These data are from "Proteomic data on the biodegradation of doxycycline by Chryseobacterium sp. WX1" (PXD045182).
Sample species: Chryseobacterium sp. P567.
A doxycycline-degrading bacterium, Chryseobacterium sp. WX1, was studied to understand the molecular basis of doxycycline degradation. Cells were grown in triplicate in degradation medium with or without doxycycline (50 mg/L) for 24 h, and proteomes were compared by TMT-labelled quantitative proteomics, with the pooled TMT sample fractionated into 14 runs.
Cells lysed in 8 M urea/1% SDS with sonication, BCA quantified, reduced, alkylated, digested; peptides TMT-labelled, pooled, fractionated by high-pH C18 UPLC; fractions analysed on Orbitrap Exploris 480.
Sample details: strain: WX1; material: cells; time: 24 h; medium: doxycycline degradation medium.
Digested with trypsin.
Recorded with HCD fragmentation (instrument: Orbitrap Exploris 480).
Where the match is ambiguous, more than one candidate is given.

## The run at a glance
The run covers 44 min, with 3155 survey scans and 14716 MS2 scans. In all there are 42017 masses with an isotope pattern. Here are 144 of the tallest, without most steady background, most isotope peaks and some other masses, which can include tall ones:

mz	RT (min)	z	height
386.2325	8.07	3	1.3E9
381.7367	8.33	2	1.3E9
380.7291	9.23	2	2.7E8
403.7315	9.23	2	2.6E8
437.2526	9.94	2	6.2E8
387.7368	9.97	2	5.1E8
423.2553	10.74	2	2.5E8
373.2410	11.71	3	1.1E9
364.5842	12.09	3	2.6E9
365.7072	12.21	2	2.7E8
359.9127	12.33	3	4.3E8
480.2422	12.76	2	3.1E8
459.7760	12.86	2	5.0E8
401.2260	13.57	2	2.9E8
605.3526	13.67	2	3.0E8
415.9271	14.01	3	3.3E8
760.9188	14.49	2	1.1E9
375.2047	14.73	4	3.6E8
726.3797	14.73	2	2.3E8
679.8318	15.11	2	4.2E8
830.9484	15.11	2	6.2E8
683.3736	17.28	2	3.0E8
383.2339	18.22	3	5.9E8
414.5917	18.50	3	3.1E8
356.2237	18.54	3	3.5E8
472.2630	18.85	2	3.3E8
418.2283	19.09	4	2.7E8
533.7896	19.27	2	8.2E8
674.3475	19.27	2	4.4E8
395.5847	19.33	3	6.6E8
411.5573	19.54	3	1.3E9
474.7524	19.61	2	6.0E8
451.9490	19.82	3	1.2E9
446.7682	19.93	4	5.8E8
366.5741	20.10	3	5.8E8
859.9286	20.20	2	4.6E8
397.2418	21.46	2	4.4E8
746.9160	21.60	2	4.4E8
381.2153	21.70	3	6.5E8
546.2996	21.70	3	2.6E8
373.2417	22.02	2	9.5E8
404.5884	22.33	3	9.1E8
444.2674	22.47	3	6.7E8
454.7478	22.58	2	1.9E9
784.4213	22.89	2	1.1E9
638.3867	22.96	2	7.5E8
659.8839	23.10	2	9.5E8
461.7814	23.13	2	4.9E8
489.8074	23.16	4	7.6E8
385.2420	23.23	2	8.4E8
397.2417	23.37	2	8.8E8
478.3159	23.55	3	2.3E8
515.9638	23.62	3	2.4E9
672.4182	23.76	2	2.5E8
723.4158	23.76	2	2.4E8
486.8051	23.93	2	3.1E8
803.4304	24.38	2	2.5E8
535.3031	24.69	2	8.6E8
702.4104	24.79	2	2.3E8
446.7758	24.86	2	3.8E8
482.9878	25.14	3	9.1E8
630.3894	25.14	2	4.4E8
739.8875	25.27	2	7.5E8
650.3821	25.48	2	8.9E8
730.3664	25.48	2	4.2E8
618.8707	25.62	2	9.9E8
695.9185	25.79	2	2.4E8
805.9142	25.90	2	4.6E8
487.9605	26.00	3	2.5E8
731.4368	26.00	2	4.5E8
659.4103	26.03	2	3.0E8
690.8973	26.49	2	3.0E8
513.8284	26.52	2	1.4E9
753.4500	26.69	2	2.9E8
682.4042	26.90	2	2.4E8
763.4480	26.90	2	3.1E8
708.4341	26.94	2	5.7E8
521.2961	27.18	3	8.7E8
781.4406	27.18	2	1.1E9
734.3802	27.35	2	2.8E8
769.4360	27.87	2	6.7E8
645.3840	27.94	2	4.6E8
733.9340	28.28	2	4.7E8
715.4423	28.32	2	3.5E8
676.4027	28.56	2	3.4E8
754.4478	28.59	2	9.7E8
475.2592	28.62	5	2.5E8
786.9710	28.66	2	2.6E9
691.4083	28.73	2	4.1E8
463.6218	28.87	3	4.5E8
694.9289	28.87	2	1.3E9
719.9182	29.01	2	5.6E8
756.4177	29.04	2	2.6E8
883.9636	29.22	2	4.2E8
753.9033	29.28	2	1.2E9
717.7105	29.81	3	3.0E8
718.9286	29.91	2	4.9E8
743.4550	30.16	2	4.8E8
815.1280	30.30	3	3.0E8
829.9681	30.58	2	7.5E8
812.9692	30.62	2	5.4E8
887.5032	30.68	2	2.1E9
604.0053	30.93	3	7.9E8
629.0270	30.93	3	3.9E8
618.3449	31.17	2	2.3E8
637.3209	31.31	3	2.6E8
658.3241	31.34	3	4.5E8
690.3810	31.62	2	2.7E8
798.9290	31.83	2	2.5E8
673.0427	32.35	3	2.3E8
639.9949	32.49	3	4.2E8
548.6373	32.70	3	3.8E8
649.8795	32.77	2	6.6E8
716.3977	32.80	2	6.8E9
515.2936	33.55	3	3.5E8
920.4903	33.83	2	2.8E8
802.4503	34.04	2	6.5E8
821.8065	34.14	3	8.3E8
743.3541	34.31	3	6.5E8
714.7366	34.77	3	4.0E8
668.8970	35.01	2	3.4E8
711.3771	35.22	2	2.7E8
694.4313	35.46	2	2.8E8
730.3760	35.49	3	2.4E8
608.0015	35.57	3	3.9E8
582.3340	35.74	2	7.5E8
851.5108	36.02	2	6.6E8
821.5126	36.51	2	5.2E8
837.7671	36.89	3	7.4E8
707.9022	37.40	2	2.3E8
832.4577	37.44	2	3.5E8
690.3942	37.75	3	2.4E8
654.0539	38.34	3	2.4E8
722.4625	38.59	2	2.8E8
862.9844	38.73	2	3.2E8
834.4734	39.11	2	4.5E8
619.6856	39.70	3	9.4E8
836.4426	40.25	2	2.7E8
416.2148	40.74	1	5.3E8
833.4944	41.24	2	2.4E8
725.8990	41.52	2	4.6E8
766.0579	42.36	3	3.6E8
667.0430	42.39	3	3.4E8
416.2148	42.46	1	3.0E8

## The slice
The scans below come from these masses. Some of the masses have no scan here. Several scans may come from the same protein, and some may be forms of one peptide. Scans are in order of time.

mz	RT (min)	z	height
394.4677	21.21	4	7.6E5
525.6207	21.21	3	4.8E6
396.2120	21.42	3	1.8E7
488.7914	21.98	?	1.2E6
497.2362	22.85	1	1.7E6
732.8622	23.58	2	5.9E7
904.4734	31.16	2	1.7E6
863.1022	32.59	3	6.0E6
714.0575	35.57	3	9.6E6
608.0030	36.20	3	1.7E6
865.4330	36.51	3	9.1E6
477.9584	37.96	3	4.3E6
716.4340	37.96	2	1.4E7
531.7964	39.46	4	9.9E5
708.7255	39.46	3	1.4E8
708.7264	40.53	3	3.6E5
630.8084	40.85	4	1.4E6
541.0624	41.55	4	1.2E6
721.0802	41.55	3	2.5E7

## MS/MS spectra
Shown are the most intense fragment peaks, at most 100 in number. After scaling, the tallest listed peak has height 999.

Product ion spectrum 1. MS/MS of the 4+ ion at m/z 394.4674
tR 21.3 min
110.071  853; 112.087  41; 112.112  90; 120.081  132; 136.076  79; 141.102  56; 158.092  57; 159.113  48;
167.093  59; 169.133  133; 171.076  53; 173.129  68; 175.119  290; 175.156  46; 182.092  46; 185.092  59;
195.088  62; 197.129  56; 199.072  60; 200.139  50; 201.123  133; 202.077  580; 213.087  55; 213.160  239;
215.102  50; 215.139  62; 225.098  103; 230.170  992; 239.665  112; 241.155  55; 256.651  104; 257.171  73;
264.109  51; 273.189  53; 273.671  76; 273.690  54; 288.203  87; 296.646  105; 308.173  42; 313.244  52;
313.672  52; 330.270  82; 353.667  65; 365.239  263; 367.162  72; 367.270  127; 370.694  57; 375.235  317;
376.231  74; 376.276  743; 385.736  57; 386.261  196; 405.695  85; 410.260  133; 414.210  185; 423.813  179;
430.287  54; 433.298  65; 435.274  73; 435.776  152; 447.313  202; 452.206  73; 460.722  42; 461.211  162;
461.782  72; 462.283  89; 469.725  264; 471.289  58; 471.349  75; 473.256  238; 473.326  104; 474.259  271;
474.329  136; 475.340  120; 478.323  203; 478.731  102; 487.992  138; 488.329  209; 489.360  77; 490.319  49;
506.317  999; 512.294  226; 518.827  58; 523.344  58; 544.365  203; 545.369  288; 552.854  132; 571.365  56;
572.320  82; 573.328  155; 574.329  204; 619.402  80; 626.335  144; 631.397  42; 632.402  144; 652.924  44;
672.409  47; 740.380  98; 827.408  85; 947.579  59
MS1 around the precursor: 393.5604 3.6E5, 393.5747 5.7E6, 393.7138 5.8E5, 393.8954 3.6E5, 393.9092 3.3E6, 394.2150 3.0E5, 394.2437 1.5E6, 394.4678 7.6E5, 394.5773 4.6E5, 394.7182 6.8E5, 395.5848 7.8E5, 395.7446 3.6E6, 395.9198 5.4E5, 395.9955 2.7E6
ID: [TMT6plex]-YIIESNNHSLR
Estimated probability: 0.99
From: a variant or close relative of Efflux RND transporter permease subunit (EU348_05800, A0A411DK41, Chryseobacterium indologenes)
Marked peaks: 110.071 imm. H, 112.087 imm. R-NH3, 136.076 imm. Y, 158.092 y_1-NH3, 175.119 y_1, 230.170 intact tag, 256.651 y_4++, 288.203 y_2, 313.672 y_5++, 365.239 a_1, 370.694 y_6++, 375.235 y_3, 405.695 y_7-NH3++, 414.210 y_7++, 469.725 y_8-H2O++, 478.323 a_2, 478.731 y_8++, 506.317 b_2, 512.294 y_4, 619.402 b_3, 626.335 y_5, 740.380 y_6, 827.408 y_7

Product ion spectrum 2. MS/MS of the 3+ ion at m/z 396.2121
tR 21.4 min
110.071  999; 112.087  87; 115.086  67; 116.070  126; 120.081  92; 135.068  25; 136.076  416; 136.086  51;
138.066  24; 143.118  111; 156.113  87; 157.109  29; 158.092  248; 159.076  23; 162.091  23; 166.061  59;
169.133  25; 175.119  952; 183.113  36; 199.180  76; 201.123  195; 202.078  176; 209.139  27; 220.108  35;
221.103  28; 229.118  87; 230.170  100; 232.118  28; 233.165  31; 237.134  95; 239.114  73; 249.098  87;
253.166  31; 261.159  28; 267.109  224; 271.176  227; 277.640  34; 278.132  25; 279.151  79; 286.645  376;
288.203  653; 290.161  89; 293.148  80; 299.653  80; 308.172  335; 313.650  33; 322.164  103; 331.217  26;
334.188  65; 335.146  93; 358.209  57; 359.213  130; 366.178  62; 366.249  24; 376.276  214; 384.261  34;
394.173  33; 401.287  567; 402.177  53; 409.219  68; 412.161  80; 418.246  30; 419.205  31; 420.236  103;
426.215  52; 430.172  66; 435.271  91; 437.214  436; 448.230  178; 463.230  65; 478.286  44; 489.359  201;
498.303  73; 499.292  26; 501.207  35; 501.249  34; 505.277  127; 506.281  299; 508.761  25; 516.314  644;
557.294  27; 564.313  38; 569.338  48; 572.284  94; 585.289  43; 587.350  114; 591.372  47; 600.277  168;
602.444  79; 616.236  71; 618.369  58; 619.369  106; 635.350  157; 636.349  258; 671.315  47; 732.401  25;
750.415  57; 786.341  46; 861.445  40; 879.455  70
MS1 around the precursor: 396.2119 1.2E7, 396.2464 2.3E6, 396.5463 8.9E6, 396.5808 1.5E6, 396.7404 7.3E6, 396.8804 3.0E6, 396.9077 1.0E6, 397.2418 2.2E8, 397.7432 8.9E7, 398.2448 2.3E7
ID: AVHEYADLLR
Estimated probability: 0.99
From: Glutamine synthetase type III (EU348_18090, A0A411DRI2, Chryseobacterium indologenes)
Marked peaks: 110.071 imm. H, 112.087 imm. R-NH3, 136.076 imm. Y, 143.118 a_2, 157.109 y_1-H2O, 158.092 y_1-NH3, 175.119 y_1, 201.123 DL-CO internal, 209.139 VH-CO internal, 229.118 DL internal, 237.134 VH internal, 239.114 HE-CO internal, 249.098 HE-H2O internal, 267.109 HE internal, 271.176 y_2-NH3, 288.203 y_2, 290.161 b_3-H2O, 308.172 b_3, 366.178 VHE internal, 384.261 y_3-NH3, 401.287 y_3, 409.219 a_4, 412.161 HEY-H2O internal, 419.205 b_4-H2O, 430.172 HEY internal, 437.214 b_4, 498.303 y_4-H2O, 499.292 y_4-NH3, 501.207 HEYA internal, 508.761 y_8++, 516.314 y_4, 569.338 y_5-H2O, 572.284 a_5, 587.350 y_5, 600.277 b_5, 671.315 b_6, 732.401 y_6-H2O, 750.415 y_6, 786.341 b_7, 861.445 y_7-H2O, 879.455 y_7

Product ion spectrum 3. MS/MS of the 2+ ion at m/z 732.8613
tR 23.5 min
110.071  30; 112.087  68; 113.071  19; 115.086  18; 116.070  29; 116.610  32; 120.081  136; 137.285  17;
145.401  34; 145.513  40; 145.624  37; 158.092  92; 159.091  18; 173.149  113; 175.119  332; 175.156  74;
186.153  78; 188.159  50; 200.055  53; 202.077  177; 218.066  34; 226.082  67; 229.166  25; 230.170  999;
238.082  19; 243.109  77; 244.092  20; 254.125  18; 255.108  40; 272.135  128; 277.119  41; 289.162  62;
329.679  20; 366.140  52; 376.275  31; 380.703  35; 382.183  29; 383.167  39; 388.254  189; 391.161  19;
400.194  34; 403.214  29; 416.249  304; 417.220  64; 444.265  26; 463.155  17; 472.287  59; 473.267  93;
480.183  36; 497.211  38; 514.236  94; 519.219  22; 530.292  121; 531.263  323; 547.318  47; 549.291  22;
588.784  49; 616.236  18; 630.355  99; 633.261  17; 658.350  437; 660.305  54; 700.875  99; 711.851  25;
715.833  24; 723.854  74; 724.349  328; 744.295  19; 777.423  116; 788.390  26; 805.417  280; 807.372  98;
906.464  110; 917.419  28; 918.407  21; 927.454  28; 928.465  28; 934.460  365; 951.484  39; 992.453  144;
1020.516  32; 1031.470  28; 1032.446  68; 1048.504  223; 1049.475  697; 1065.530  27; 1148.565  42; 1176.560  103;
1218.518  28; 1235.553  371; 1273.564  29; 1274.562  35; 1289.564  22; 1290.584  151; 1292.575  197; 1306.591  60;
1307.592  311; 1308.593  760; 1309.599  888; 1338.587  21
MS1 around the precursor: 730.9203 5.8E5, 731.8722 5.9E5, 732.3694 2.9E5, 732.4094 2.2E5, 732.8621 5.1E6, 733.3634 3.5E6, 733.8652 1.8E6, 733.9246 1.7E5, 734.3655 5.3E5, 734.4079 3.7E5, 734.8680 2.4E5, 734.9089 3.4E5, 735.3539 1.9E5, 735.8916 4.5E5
ID: [TMT6plex]-WGGQFENQNR
Estimated probability: 0.99
From: Efflux RND transporter permease subunit (EU348_05800, A0A411DK41, Chryseobacterium indologenes)
Marked peaks: 112.087 imm. R-NH3, 120.081 imm. F, 158.092 y_1-NH3, 159.091 imm. W, 175.119 y_1, 226.082 EN-H2O internal, 230.170 intact tag, 243.109 NQ internal, 244.092 EN internal, 272.135 y_2-NH3, 277.119 FE internal, 289.162 y_2, 388.254 a_1, 391.161 FEN internal, 400.194 y_3-NH3, 416.249 b_1, 417.220 y_3, 473.267 b_2, 514.236 y_4-NH3, 519.219 QFEN internal, 530.292 b_3, 531.263 y_4, 630.355 a_4, 658.350 b_4, 660.305 y_5, 723.854 precursor-H2O++, 724.349 precursor-NH3++, 777.423 a_5, 788.390 b_5-NH3, 805.417 b_5, 807.372 y_6, 906.464 a_6, 918.407 y_7-NH3, 934.460 b_6, 992.453 y_8, 1031.470 b_7-NH3, 1032.446 y_9-NH3, 1048.504 b_7, 1049.475 y_9, 1148.565 a_8, 1176.560 b_8

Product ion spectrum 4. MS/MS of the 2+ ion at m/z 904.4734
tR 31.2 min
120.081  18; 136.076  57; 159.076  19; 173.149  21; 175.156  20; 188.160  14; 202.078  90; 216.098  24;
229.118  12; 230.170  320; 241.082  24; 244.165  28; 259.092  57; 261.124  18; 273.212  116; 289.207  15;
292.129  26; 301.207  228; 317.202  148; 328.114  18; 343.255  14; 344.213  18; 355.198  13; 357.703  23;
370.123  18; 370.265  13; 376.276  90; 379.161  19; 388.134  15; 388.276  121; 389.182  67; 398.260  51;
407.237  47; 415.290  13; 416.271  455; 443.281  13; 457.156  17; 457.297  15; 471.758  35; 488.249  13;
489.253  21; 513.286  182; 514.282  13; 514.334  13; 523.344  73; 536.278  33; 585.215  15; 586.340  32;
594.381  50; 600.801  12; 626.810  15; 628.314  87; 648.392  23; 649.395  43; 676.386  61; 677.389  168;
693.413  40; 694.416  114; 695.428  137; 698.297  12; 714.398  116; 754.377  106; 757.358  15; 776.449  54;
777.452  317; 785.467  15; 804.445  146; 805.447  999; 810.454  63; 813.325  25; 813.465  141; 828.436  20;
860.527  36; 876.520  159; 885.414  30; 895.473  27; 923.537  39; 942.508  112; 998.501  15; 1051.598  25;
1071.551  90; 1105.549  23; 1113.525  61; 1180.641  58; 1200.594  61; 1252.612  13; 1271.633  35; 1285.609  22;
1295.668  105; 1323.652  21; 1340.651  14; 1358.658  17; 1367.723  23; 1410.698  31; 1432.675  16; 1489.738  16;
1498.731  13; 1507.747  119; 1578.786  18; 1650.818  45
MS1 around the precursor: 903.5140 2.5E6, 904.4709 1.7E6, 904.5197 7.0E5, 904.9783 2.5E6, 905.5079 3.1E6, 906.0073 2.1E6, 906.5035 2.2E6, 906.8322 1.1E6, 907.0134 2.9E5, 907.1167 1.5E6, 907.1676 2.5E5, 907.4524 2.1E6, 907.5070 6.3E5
ID: [TMT6plex]-APN[Deamidated]DEQLDTAFK[TMT6plex]
Estimated probability: 0.99
From: Transketolase (AOB46_15700, A0A0N0IV37, Chryseobacterium indologenes)
Marked peaks: 120.081 imm. F, 230.170 intact tag, 273.212 a_1, 301.207 b_1, 328.114 PN[Deamidated]D internal, 370.265 a_2, 376.276 y_1, 398.260 b_2, 457.156 PN[Deamidated]DE internal, 513.286 b_3, 523.344 y_2, 585.215 PN[Deamidated]DEQ internal, 594.381 y_3, 628.314 b_4, 695.428 y_4, 698.297 PN[Deamidated]DEQL internal, 754.377 y_11++, 757.358 b_5, 810.454 y_5, 885.414 b_6, 895.473 precursor-H2O++, 923.537 y_6, 998.501 b_7, 1051.598 y_7, 1113.525 b_8, 1180.641 y_8, 1285.609 b_10, 1295.668 y_9, 1410.698 y_10, 1432.675 b_11, 1489.738 y_11-H2O, 1507.747 y_11

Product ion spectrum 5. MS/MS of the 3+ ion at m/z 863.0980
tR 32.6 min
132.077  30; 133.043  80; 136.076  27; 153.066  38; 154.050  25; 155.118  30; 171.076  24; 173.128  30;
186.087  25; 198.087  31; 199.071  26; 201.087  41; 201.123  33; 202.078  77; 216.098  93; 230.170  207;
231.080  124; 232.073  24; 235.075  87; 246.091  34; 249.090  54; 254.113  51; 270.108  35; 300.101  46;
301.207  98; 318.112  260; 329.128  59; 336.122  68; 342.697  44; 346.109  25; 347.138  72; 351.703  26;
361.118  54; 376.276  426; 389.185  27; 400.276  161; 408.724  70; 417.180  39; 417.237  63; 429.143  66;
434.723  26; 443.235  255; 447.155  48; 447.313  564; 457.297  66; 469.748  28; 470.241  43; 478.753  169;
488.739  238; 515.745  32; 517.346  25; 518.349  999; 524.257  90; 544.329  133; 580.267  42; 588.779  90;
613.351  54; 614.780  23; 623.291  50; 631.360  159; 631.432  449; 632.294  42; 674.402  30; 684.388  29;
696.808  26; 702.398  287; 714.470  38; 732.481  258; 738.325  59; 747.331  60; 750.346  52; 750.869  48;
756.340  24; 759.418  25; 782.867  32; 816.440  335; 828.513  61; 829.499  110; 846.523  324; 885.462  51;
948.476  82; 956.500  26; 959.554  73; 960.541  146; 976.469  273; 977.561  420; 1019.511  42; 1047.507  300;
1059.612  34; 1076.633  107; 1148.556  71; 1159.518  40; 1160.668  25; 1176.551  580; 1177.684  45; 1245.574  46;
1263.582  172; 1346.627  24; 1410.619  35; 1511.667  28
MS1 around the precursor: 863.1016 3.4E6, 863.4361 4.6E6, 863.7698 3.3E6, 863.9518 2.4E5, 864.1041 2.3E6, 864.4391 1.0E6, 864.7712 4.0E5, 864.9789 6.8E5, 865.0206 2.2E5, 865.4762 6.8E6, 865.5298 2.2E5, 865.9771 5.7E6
ID: [TMT6plex]-AVGSSANC[Carbamidomethyl]AESM[Oxidation]TVMNTIAAK[TMT6plex]
Estimated probability: 0.99
From: Glutamine synthetase type III (EU348_18090, A0A411DRI2, Chryseobacterium indologenes)
Marked peaks: 133.043 imm. C(cam), 173.128 TV-CO internal, 186.087 AN internal, 198.087 NT-H2O internal, 201.087 AE internal, 201.123 TV internal, 216.098 NT internal, 230.170 intact tag, 231.080 M[Oxidation]T-H2O internal, 232.073 C[Carbamidomethyl]A internal, 235.075 SM[Oxidation] internal, 246.091 MN internal, 249.090 M[Oxidation]T internal, 301.207 b_1, 318.112 SM[Oxidation]T-H2O internal, 329.128 MNT-H2O internal, 336.122 SM[Oxidation]T internal, 347.138 MNT internal, 361.118 C[Carbamidomethyl]AE internal, 376.276 y_1, 400.276 b_2, 447.313 y_2, 457.297 b_3, 518.349 y_3, 544.329 b_4, 613.351 b_5-H2O, 631.360 b_5, 631.432 y_4, 674.402 a_6, 684.388 b_6-H2O, 702.398 b_6, 714.470 y_5-H2O, 732.481 y_5, 816.440 b_7, 828.513 y_6-H2O, 829.499 y_6-NH3, 846.523 y_6, 948.476 a_8, 959.554 y_7-H2O, 960.541 y_7-NH3, 976.469 b_8, 977.561 y_7, 1019.511 a_9, 1047.507 b_9, 1059.612 y_8-NH3, 1076.633 y_8, 1148.556 a_10, 1159.518 b_10-NH3, 1176.551 b_10, 1177.684 y_9, 1245.574 b_11-H2O, 1263.582 b_11, 1346.627 b_12-CH4SO, 1410.619 b_12, 1511.667 b_13

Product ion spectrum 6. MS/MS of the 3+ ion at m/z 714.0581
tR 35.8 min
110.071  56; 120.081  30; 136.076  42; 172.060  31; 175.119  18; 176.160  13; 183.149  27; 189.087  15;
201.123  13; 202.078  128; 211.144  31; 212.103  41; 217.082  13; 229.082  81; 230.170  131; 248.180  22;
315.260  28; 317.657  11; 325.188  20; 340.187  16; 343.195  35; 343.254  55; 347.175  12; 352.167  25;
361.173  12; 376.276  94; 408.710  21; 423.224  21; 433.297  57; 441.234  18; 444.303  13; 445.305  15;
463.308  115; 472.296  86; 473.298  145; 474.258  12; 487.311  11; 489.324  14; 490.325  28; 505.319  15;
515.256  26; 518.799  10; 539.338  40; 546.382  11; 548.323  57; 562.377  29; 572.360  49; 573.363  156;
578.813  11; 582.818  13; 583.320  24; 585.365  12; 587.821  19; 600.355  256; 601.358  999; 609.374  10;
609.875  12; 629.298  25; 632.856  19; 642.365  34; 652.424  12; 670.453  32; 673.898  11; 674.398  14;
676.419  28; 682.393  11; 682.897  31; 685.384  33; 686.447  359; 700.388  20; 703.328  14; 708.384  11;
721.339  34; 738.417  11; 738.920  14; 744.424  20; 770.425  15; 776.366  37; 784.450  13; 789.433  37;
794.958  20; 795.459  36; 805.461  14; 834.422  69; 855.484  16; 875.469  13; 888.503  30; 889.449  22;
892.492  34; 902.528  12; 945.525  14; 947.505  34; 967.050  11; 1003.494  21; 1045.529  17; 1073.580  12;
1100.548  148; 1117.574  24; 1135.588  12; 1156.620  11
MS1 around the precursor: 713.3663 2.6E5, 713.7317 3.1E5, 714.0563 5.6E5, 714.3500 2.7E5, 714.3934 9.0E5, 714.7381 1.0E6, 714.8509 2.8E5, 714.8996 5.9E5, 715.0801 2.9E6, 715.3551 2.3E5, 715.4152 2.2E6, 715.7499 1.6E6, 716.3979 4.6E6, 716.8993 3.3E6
ID: [TMT6plex]-EQM[Oxidation]SLITSISENVSK[TMT6plex]
Estimated probability: 0.90
From: Glutamine synthetase type III (EU348_18090, A0A411DRI2, Chryseobacterium indologenes)
Marked peaks: 230.170 intact tag, 376.276 y_1, 463.308 y_2, 562.377 y_3, 676.419 y_4, 703.328 b_4-H2O, 708.384 precursor-NH3+++, 721.339 b_4, 770.425 b_5-CH4SO, 805.461 y_5, 834.422 b_5, 875.469 y_6-NH3, 892.492 y_6, 947.505 b_6, 1117.574 b_8-H2O, 1135.588 b_8

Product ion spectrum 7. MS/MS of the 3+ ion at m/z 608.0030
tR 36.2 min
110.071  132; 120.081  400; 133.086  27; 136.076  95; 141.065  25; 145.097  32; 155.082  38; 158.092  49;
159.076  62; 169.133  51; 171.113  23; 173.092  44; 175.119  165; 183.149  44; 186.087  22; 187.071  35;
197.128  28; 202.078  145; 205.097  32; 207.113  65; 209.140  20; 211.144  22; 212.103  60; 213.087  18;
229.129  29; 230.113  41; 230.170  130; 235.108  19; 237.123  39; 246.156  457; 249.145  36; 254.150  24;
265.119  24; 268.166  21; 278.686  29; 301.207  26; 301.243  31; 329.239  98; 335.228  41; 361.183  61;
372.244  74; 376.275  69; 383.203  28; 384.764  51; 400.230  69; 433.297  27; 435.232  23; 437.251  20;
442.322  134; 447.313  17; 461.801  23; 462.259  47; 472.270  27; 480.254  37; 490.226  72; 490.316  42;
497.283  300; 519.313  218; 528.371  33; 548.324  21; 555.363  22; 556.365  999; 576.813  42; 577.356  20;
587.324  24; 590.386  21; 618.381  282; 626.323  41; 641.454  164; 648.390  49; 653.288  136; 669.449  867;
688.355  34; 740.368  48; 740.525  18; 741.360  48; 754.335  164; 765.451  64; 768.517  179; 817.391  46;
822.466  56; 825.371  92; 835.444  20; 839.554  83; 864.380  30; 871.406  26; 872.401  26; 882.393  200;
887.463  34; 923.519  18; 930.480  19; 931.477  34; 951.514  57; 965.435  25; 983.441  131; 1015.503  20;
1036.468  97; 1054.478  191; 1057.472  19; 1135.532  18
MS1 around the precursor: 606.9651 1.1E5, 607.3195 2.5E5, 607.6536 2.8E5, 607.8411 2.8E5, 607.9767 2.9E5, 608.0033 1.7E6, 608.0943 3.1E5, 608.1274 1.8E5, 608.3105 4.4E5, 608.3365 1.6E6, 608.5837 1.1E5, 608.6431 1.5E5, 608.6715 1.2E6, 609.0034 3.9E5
ID: [TMT6plex]-VLNIVATGATYEDAR
Estimated probability: 0.99
From: Phosphoribosylamine--glycine ligase (purD, A0A4U8VSZ9, Chryseobacterium indologenes)
Marked peaks: 136.076 imm. Y, 141.065 TG-H2O internal, 145.097 AT-CO internal, 155.082 AT-H2O internal, 158.092 y_1-NH3, 159.076 TG internal, 171.113 VA internal, 173.092 AT internal, 175.119 y_1, 187.071 DA internal, 212.103 ATG-H2O internal, 229.129 y_2-NH3, 230.113 ATG internal, 230.170 intact tag, 237.123 TY-CO internal, 246.156 y_2, 265.119 TY internal, 301.243 a_1, 329.239 b_1, 361.183 y_3, 442.322 b_2, 490.226 y_4, 528.371 a_3, 556.365 b_3, 641.454 a_4, 653.288 y_5, 669.449 b_4, 740.525 a_5, 754.335 y_6, 768.517 b_5, 825.371 y_7, 839.554 b_6, 864.380 y_8-H2O, 882.393 y_8, 965.435 y_9-H2O, 983.441 y_9, 1036.468 y_10-H2O, 1054.478 y_10, 1135.532 y_11-H2O

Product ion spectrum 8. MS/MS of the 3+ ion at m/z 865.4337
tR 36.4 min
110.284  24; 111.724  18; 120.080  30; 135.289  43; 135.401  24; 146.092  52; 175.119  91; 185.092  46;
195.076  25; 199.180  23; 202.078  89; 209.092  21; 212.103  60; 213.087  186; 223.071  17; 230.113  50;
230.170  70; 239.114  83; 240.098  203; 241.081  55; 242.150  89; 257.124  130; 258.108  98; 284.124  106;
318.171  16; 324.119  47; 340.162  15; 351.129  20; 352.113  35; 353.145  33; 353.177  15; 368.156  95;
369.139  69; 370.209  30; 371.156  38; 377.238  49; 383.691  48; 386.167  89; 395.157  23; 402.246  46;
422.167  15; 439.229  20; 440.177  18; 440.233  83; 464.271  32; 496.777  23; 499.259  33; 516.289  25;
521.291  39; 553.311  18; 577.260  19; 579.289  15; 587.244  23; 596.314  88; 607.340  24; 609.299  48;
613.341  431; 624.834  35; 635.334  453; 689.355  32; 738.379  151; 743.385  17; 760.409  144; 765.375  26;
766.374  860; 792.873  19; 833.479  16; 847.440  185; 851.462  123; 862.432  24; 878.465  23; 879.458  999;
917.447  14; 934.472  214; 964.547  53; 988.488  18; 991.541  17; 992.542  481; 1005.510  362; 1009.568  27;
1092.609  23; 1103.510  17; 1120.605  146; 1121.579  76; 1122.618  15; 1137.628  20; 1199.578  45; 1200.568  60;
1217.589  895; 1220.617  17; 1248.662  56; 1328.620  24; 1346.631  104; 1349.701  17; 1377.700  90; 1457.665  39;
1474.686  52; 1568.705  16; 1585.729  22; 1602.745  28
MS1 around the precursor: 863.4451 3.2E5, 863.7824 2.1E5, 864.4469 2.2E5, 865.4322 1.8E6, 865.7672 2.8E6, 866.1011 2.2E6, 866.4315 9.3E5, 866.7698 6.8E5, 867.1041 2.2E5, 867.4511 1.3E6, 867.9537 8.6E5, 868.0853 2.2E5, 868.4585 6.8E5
ID: [TMT6plex]-FSGNMLIQQEPDASSFPNGGIR
Estimated probability: 0.99
From: Glutamine synthetase type III (EU348_18090, A0A411DRI2, Chryseobacterium indologenes)
Marked peaks: 120.080 imm. F, 175.119 y_1, 185.092 PD-CO internal, 212.103 PN internal, 213.087 PD internal, 230.113 QE-CO internal, 230.170 intact tag, 240.098 QE-H2O internal, 242.150 IQ internal, 257.124 QQ internal, 258.108 QE internal, 284.124 PDA internal, 368.156 QQE-H2O internal, 370.209 IQQ internal, 371.156 PDAS internal, 377.238 b_1, 386.167 QQE internal, 402.246 y_4, 439.229 PNGGI internal, 464.271 b_2, 499.259 y_5-NH3, 516.289 y_5, 521.291 b_3, 596.314 y_6-NH3, 607.340 a_4, 609.299 y_12++, 613.341 y_6, 635.334 b_4, 738.379 a_5, 743.385 y_7-NH3, 760.409 y_7, 766.374 b_5, 792.873 y_15-H2O++, 847.440 y_8, 851.462 a_6, 862.432 b_6-NH3, 879.458 b_6, 917.447 y_9-NH3, 934.472 y_9, 964.547 a_7, 988.488 y_10-NH3, 992.542 b_7, 1005.510 y_10, 1092.609 a_8, 1103.510 y_11-NH3, 1120.605 b_8, 1199.578 y_12-H2O, 1200.568 y_12-NH3, 1217.589 y_12, 1248.662 b_9, 1328.620 y_13-H2O, 1346.631 y_13, 1349.701 a_10, 1377.700 b_10, 1457.665 y_14-NH3, 1474.686 y_14, 1585.729 y_15-NH3, 1602.745 y_15

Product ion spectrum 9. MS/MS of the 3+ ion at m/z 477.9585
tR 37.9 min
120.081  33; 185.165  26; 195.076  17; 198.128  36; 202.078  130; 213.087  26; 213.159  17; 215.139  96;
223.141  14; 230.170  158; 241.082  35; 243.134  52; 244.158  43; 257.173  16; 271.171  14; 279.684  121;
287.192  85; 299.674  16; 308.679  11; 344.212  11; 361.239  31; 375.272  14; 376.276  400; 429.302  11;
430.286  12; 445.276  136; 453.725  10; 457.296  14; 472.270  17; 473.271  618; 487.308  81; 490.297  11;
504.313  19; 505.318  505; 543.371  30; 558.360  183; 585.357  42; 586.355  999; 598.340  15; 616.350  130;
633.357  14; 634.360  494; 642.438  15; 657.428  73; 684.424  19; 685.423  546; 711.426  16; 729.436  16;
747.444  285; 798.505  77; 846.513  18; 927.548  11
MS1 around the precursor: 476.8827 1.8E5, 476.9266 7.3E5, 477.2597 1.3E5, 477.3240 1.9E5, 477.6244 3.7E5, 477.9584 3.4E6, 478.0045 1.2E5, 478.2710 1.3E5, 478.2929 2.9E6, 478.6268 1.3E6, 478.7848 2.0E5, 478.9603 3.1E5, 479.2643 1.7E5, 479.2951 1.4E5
ID: [TMT6plex]-GWIVLEEK[TMT6plex]
Estimated probability: 0.99
From: Transketolase (AOB46_15700, A0A0N0IV37, Chryseobacterium indologenes)
Marked peaks: 185.165 IV-CO internal, 213.159 IV internal, 215.139 LE-CO internal, 230.170 intact tag, 243.134 LE internal, 244.158 y_2-H2O++, 287.192 b_1, 308.679 y_3-H2O++, 376.276 y_1, 445.276 a_2, 473.271 b_2, 487.308 y_2-H2O, 505.318 y_2, 558.360 a_3, 586.355 b_3, 616.350 y_3-H2O, 634.360 y_3, 657.428 a_4, 685.423 b_4, 729.436 y_4-H2O, 747.444 y_4, 798.505 b_5, 846.513 y_5, 927.548 b_6

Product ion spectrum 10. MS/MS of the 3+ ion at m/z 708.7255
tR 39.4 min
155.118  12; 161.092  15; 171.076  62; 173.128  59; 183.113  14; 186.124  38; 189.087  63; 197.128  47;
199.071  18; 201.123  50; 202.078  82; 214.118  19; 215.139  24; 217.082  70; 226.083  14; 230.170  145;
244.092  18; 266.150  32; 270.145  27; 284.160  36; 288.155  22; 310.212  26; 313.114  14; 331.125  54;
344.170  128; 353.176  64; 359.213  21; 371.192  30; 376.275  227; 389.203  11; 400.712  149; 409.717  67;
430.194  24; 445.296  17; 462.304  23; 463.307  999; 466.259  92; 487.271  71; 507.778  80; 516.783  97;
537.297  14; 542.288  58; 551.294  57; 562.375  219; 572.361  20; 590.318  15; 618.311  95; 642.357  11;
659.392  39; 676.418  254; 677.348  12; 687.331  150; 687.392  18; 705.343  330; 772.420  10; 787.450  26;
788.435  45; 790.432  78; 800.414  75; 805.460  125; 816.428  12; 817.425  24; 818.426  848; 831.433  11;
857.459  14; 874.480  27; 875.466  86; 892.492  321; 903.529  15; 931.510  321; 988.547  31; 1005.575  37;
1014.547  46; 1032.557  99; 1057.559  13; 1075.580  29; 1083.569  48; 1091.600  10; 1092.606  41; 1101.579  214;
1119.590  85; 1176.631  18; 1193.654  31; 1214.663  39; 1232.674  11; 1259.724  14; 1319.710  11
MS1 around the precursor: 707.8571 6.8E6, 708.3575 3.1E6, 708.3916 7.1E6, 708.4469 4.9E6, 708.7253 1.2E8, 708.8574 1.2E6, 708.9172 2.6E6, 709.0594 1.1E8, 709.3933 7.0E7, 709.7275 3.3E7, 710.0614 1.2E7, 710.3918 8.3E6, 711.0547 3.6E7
Against scan 6, the neutral mass is about 16.00 Da lighter. The peaks in common include scan 6's y_1, y_2, y_3, y_4, y_5 and y_6. Moved by the same mass: that scan's b_4 to 705.343, b_5 to 818.426, b_6 to 931.510, b_8 to 1119.590.
ID: [TMT6plex]-EQMSLITSISENVSK[TMT6plex]
Estimated probability: 0.99
From: Glutamine synthetase type III (EU348_18090, A0A411DRI2, Chryseobacterium indologenes)
Marked peaks: 161.092 TS-CO internal, 171.076 TS-H2O internal, 173.128 SL-CO internal, 183.113 SL-H2O internal, 186.124 NV-CO internal, 189.087 TS internal, 197.128 IT-H2O internal, 199.071 SE-H2O internal, 201.123 SL internal, 214.118 NV internal, 215.139 IT internal, 217.082 SE internal, 226.083 EN-H2O internal, 230.170 intact tag, 244.092 EN internal, 270.145 SIS-H2O internal, 288.155 SIS internal, 313.114 SEN-H2O internal, 331.125 SEN internal, 359.213 b_1, 376.275 y_1, 389.203 TSIS internal, 430.194 SENV internal, 445.296 y_2-H2O, 463.307 y_2, 487.271 b_2, 562.375 y_3, 590.318 a_3, 618.311 b_3, 659.392 y_4-NH3, 676.418 y_4, 677.348 a_4, 687.331 b_4-H2O, 705.343 b_4, 787.450 y_5-H2O, 788.435 y_5-NH3, 790.432 a_5, 800.414 b_5-H2O, 805.460 y_5, 818.426 b_5, 874.480 y_6-H2O, 875.466 y_6-NH3, 892.492 y_6, 931.510 b_6, 988.547 y_7-NH3, 1005.575 y_7, 1014.547 b_7-H2O, 1032.557 b_7, 1075.580 y_8-NH3, 1091.600 a_8, 1092.606 y_8, 1101.579 b_8-H2O, 1119.590 b_8, 1176.631 y_9-NH3, 1193.654 y_9, 1214.663 b_9-H2O, 1232.674 b_9, 1319.710 b_10

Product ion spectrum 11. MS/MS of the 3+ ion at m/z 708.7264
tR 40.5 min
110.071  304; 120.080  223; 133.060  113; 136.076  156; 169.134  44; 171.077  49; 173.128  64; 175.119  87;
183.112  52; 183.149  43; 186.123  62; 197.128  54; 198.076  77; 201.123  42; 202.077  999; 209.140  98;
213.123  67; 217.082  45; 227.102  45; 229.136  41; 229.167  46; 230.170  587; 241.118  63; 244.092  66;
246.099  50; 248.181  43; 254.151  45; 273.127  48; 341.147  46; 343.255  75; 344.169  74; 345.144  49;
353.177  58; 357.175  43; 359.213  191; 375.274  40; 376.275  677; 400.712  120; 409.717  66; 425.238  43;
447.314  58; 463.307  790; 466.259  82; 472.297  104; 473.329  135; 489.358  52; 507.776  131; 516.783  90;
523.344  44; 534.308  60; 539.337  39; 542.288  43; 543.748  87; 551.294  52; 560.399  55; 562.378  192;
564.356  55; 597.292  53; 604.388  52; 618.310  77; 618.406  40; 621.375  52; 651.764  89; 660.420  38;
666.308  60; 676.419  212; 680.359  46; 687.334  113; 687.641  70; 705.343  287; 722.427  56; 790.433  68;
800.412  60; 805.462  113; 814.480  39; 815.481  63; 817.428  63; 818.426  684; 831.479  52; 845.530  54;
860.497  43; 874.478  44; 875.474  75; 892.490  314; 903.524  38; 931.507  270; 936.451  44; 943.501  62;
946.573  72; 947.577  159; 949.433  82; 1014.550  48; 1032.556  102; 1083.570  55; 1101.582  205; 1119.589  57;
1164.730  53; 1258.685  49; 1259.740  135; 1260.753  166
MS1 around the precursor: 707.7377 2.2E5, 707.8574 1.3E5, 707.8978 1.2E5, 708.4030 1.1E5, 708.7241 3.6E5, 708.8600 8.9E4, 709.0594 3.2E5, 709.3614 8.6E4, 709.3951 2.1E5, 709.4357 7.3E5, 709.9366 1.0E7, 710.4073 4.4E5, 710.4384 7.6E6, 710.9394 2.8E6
Same precursor as scan 10. Shared peaks include scan 10's b_7, b_8, y_1, y_2, y_3, y_4, y_5 and y_6.
ID: [TMT6plex]-EQMSLITSISENVSK[TMT6plex]
Estimated probability: 0.99
From: Glutamine synthetase type III (EU348_18090, A0A411DRI2, Chryseobacterium indologenes)
Marked peaks: 230.170 intact tag, 359.213 b_1, 376.275 y_1, 463.307 y_2, 562.378 y_3, 618.310 b_3, 676.419 y_4, 687.334 b_4-H2O, 705.343 b_4, 790.433 a_5, 800.412 b_5-H2O, 805.462 y_5, 818.426 b_5, 874.478 y_6-H2O, 892.490 y_6, 931.507 b_6, 1014.550 b_7-H2O, 1032.556 b_7, 1101.582 b_8-H2O, 1119.589 b_8

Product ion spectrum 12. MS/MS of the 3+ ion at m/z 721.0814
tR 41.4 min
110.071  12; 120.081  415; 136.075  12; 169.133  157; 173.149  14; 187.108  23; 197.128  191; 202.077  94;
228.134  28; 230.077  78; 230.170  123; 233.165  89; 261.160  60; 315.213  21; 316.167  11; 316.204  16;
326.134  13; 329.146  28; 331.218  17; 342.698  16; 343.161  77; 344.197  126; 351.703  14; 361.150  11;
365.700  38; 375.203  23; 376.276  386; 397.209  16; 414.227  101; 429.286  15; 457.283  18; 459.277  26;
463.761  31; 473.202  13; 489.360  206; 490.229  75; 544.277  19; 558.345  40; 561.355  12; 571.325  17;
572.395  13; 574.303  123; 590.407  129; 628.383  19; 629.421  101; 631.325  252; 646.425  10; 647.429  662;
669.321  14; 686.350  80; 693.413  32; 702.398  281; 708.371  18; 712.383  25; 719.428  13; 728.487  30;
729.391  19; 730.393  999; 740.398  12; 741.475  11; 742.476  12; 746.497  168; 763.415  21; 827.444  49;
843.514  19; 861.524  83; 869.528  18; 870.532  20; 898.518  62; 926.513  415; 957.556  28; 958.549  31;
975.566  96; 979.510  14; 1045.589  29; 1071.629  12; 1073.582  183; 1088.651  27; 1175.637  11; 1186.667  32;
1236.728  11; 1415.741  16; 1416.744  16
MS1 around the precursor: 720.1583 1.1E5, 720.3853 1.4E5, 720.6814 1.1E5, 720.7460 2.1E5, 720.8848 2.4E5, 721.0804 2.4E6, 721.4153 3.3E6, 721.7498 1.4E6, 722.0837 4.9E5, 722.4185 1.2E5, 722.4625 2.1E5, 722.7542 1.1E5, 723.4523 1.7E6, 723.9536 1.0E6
ID: [TMT6plex]-TENGVPVFLNDVGTLK[TMT6plex]
Estimated probability: 0.99
From: Efflux RND transporter permease subunit (EU348_05800, A0A411DK41, Chryseobacterium indologenes) (or a close relative)
Marked peaks: 120.081 imm. F, 169.133 VP-CO internal, 197.128 VP internal, 228.134 LN internal, 230.077 ND internal, 230.170 intact tag, 233.165 FL-CO internal, 261.160 FL internal, 315.213 y_4-H2O++, 329.146 NDV internal, 331.218 b_1, 343.161 LND internal, 344.197 PVF internal, 375.203 FLN internal, 376.276 y_1, 457.283 PVFL internal, 489.360 y_2, 490.229 FLND internal, 571.325 PVFLN internal, 572.395 y_3-H2O, 574.303 b_3, 590.407 y_3, 629.421 y_4-H2O, 631.325 b_4, 647.429 y_4, 686.350 PVFLND internal, 702.398 a_5, 712.383 b_5-H2O, 728.487 y_5-H2O, 730.393 b_5, 746.497 y_5, 827.444 b_6, 843.514 y_6-H2O, 861.524 y_6, 898.518 a_7, 926.513 b_7, 957.556 y_7-H2O, 958.549 y_7-NH3, 975.566 y_7, 1045.589 a_8, 1071.629 y_8-NH3, 1073.582 b_8, 1088.651 y_8, 1186.667 b_9, 1415.741 b_11, 1416.744 b_11 M+1

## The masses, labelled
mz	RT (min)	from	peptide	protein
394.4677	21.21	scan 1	[TMT6plex]-YIIESNNHSLR	a variant or close relative of Efflux RND transporter permease subunit (A0A411DK41)
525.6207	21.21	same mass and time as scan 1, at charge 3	[TMT6plex]-YIIESNNHSLR	a variant or close relative of Efflux RND transporter permease subunit (A0A411DK41)
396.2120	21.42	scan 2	AVHEYADLLR	Glutamine synthetase type III (A0A411DRI2)
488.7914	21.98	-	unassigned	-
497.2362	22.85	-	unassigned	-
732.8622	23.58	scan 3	[TMT6plex]-WGGQFENQNR	Efflux RND transporter permease subunit (A0A411DK41)
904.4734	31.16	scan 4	[TMT6plex]-APN[Deamidated]DEQLDTAFK[TMT6plex]	Transketolase (A0A0N0IV37)
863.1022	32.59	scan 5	[TMT6plex]-AVGSSANC[Carbamidomethyl]AESM[Oxidation]TVMNTIAAK[TMT6plex]	Glutamine synthetase type III (A0A411DRI2)
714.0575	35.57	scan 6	[TMT6plex]-EQM[Oxidation]SLITSISENVSK[TMT6plex]	Glutamine synthetase type III (A0A411DRI2)
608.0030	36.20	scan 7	[TMT6plex]-VLNIVATGATYEDAR	purD
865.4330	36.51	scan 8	[TMT6plex]-FSGNMLIQQEPDASSFPNGGIR	Glutamine synthetase type III (A0A411DRI2)
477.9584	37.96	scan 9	[TMT6plex]-GWIVLEEK[TMT6plex]	Transketolase (A0A0N0IV37)
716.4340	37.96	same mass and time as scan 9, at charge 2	[TMT6plex]-GWIVLEEK[TMT6plex]	Transketolase (A0A0N0IV37)
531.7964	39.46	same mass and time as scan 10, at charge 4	[TMT6plex]-EQMSLITSISENVSK[TMT6plex]	Glutamine synthetase type III (A0A411DRI2)
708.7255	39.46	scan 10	[TMT6plex]-EQMSLITSISENVSK[TMT6plex]	Glutamine synthetase type III (A0A411DRI2)
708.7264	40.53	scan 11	[TMT6plex]-EQMSLITSISENVSK[TMT6plex]	Glutamine synthetase type III (A0A411DRI2)
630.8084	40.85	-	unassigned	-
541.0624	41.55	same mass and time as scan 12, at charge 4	[TMT6plex]-TENGVPVFLNDVGTLK[TMT6plex]	Efflux RND transporter permease subunit (A0A411DK41) (or a close relative)
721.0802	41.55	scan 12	[TMT6plex]-TENGVPVFLNDVGTLK[TMT6plex]	Efflux RND transporter permease subunit (A0A411DK41) (or a close relative)

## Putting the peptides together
- Scans 1, 3 and 12: 3 peptides of Efflux RND transporter permease subunit (EU348_05800, A0A411DK41, Chryseobacterium indologenes) or of its close relatives.
- Scans 2, 5, 6, 8, 10 and 11: 4 peptides of Glutamine synthetase type III (EU348_18090, A0A411DRI2, Chryseobacterium indologenes). These scans cover residues 120-141, 380-389, 477-497 and 650-664 of its 731 residues.
- Scans 4 and 9: 2 peptides of Transketolase (AOB46_15700, A0A0N0IV37, Chryseobacterium indologenes). These scans cover residues 205-212 and 262-273 of its 283 residues.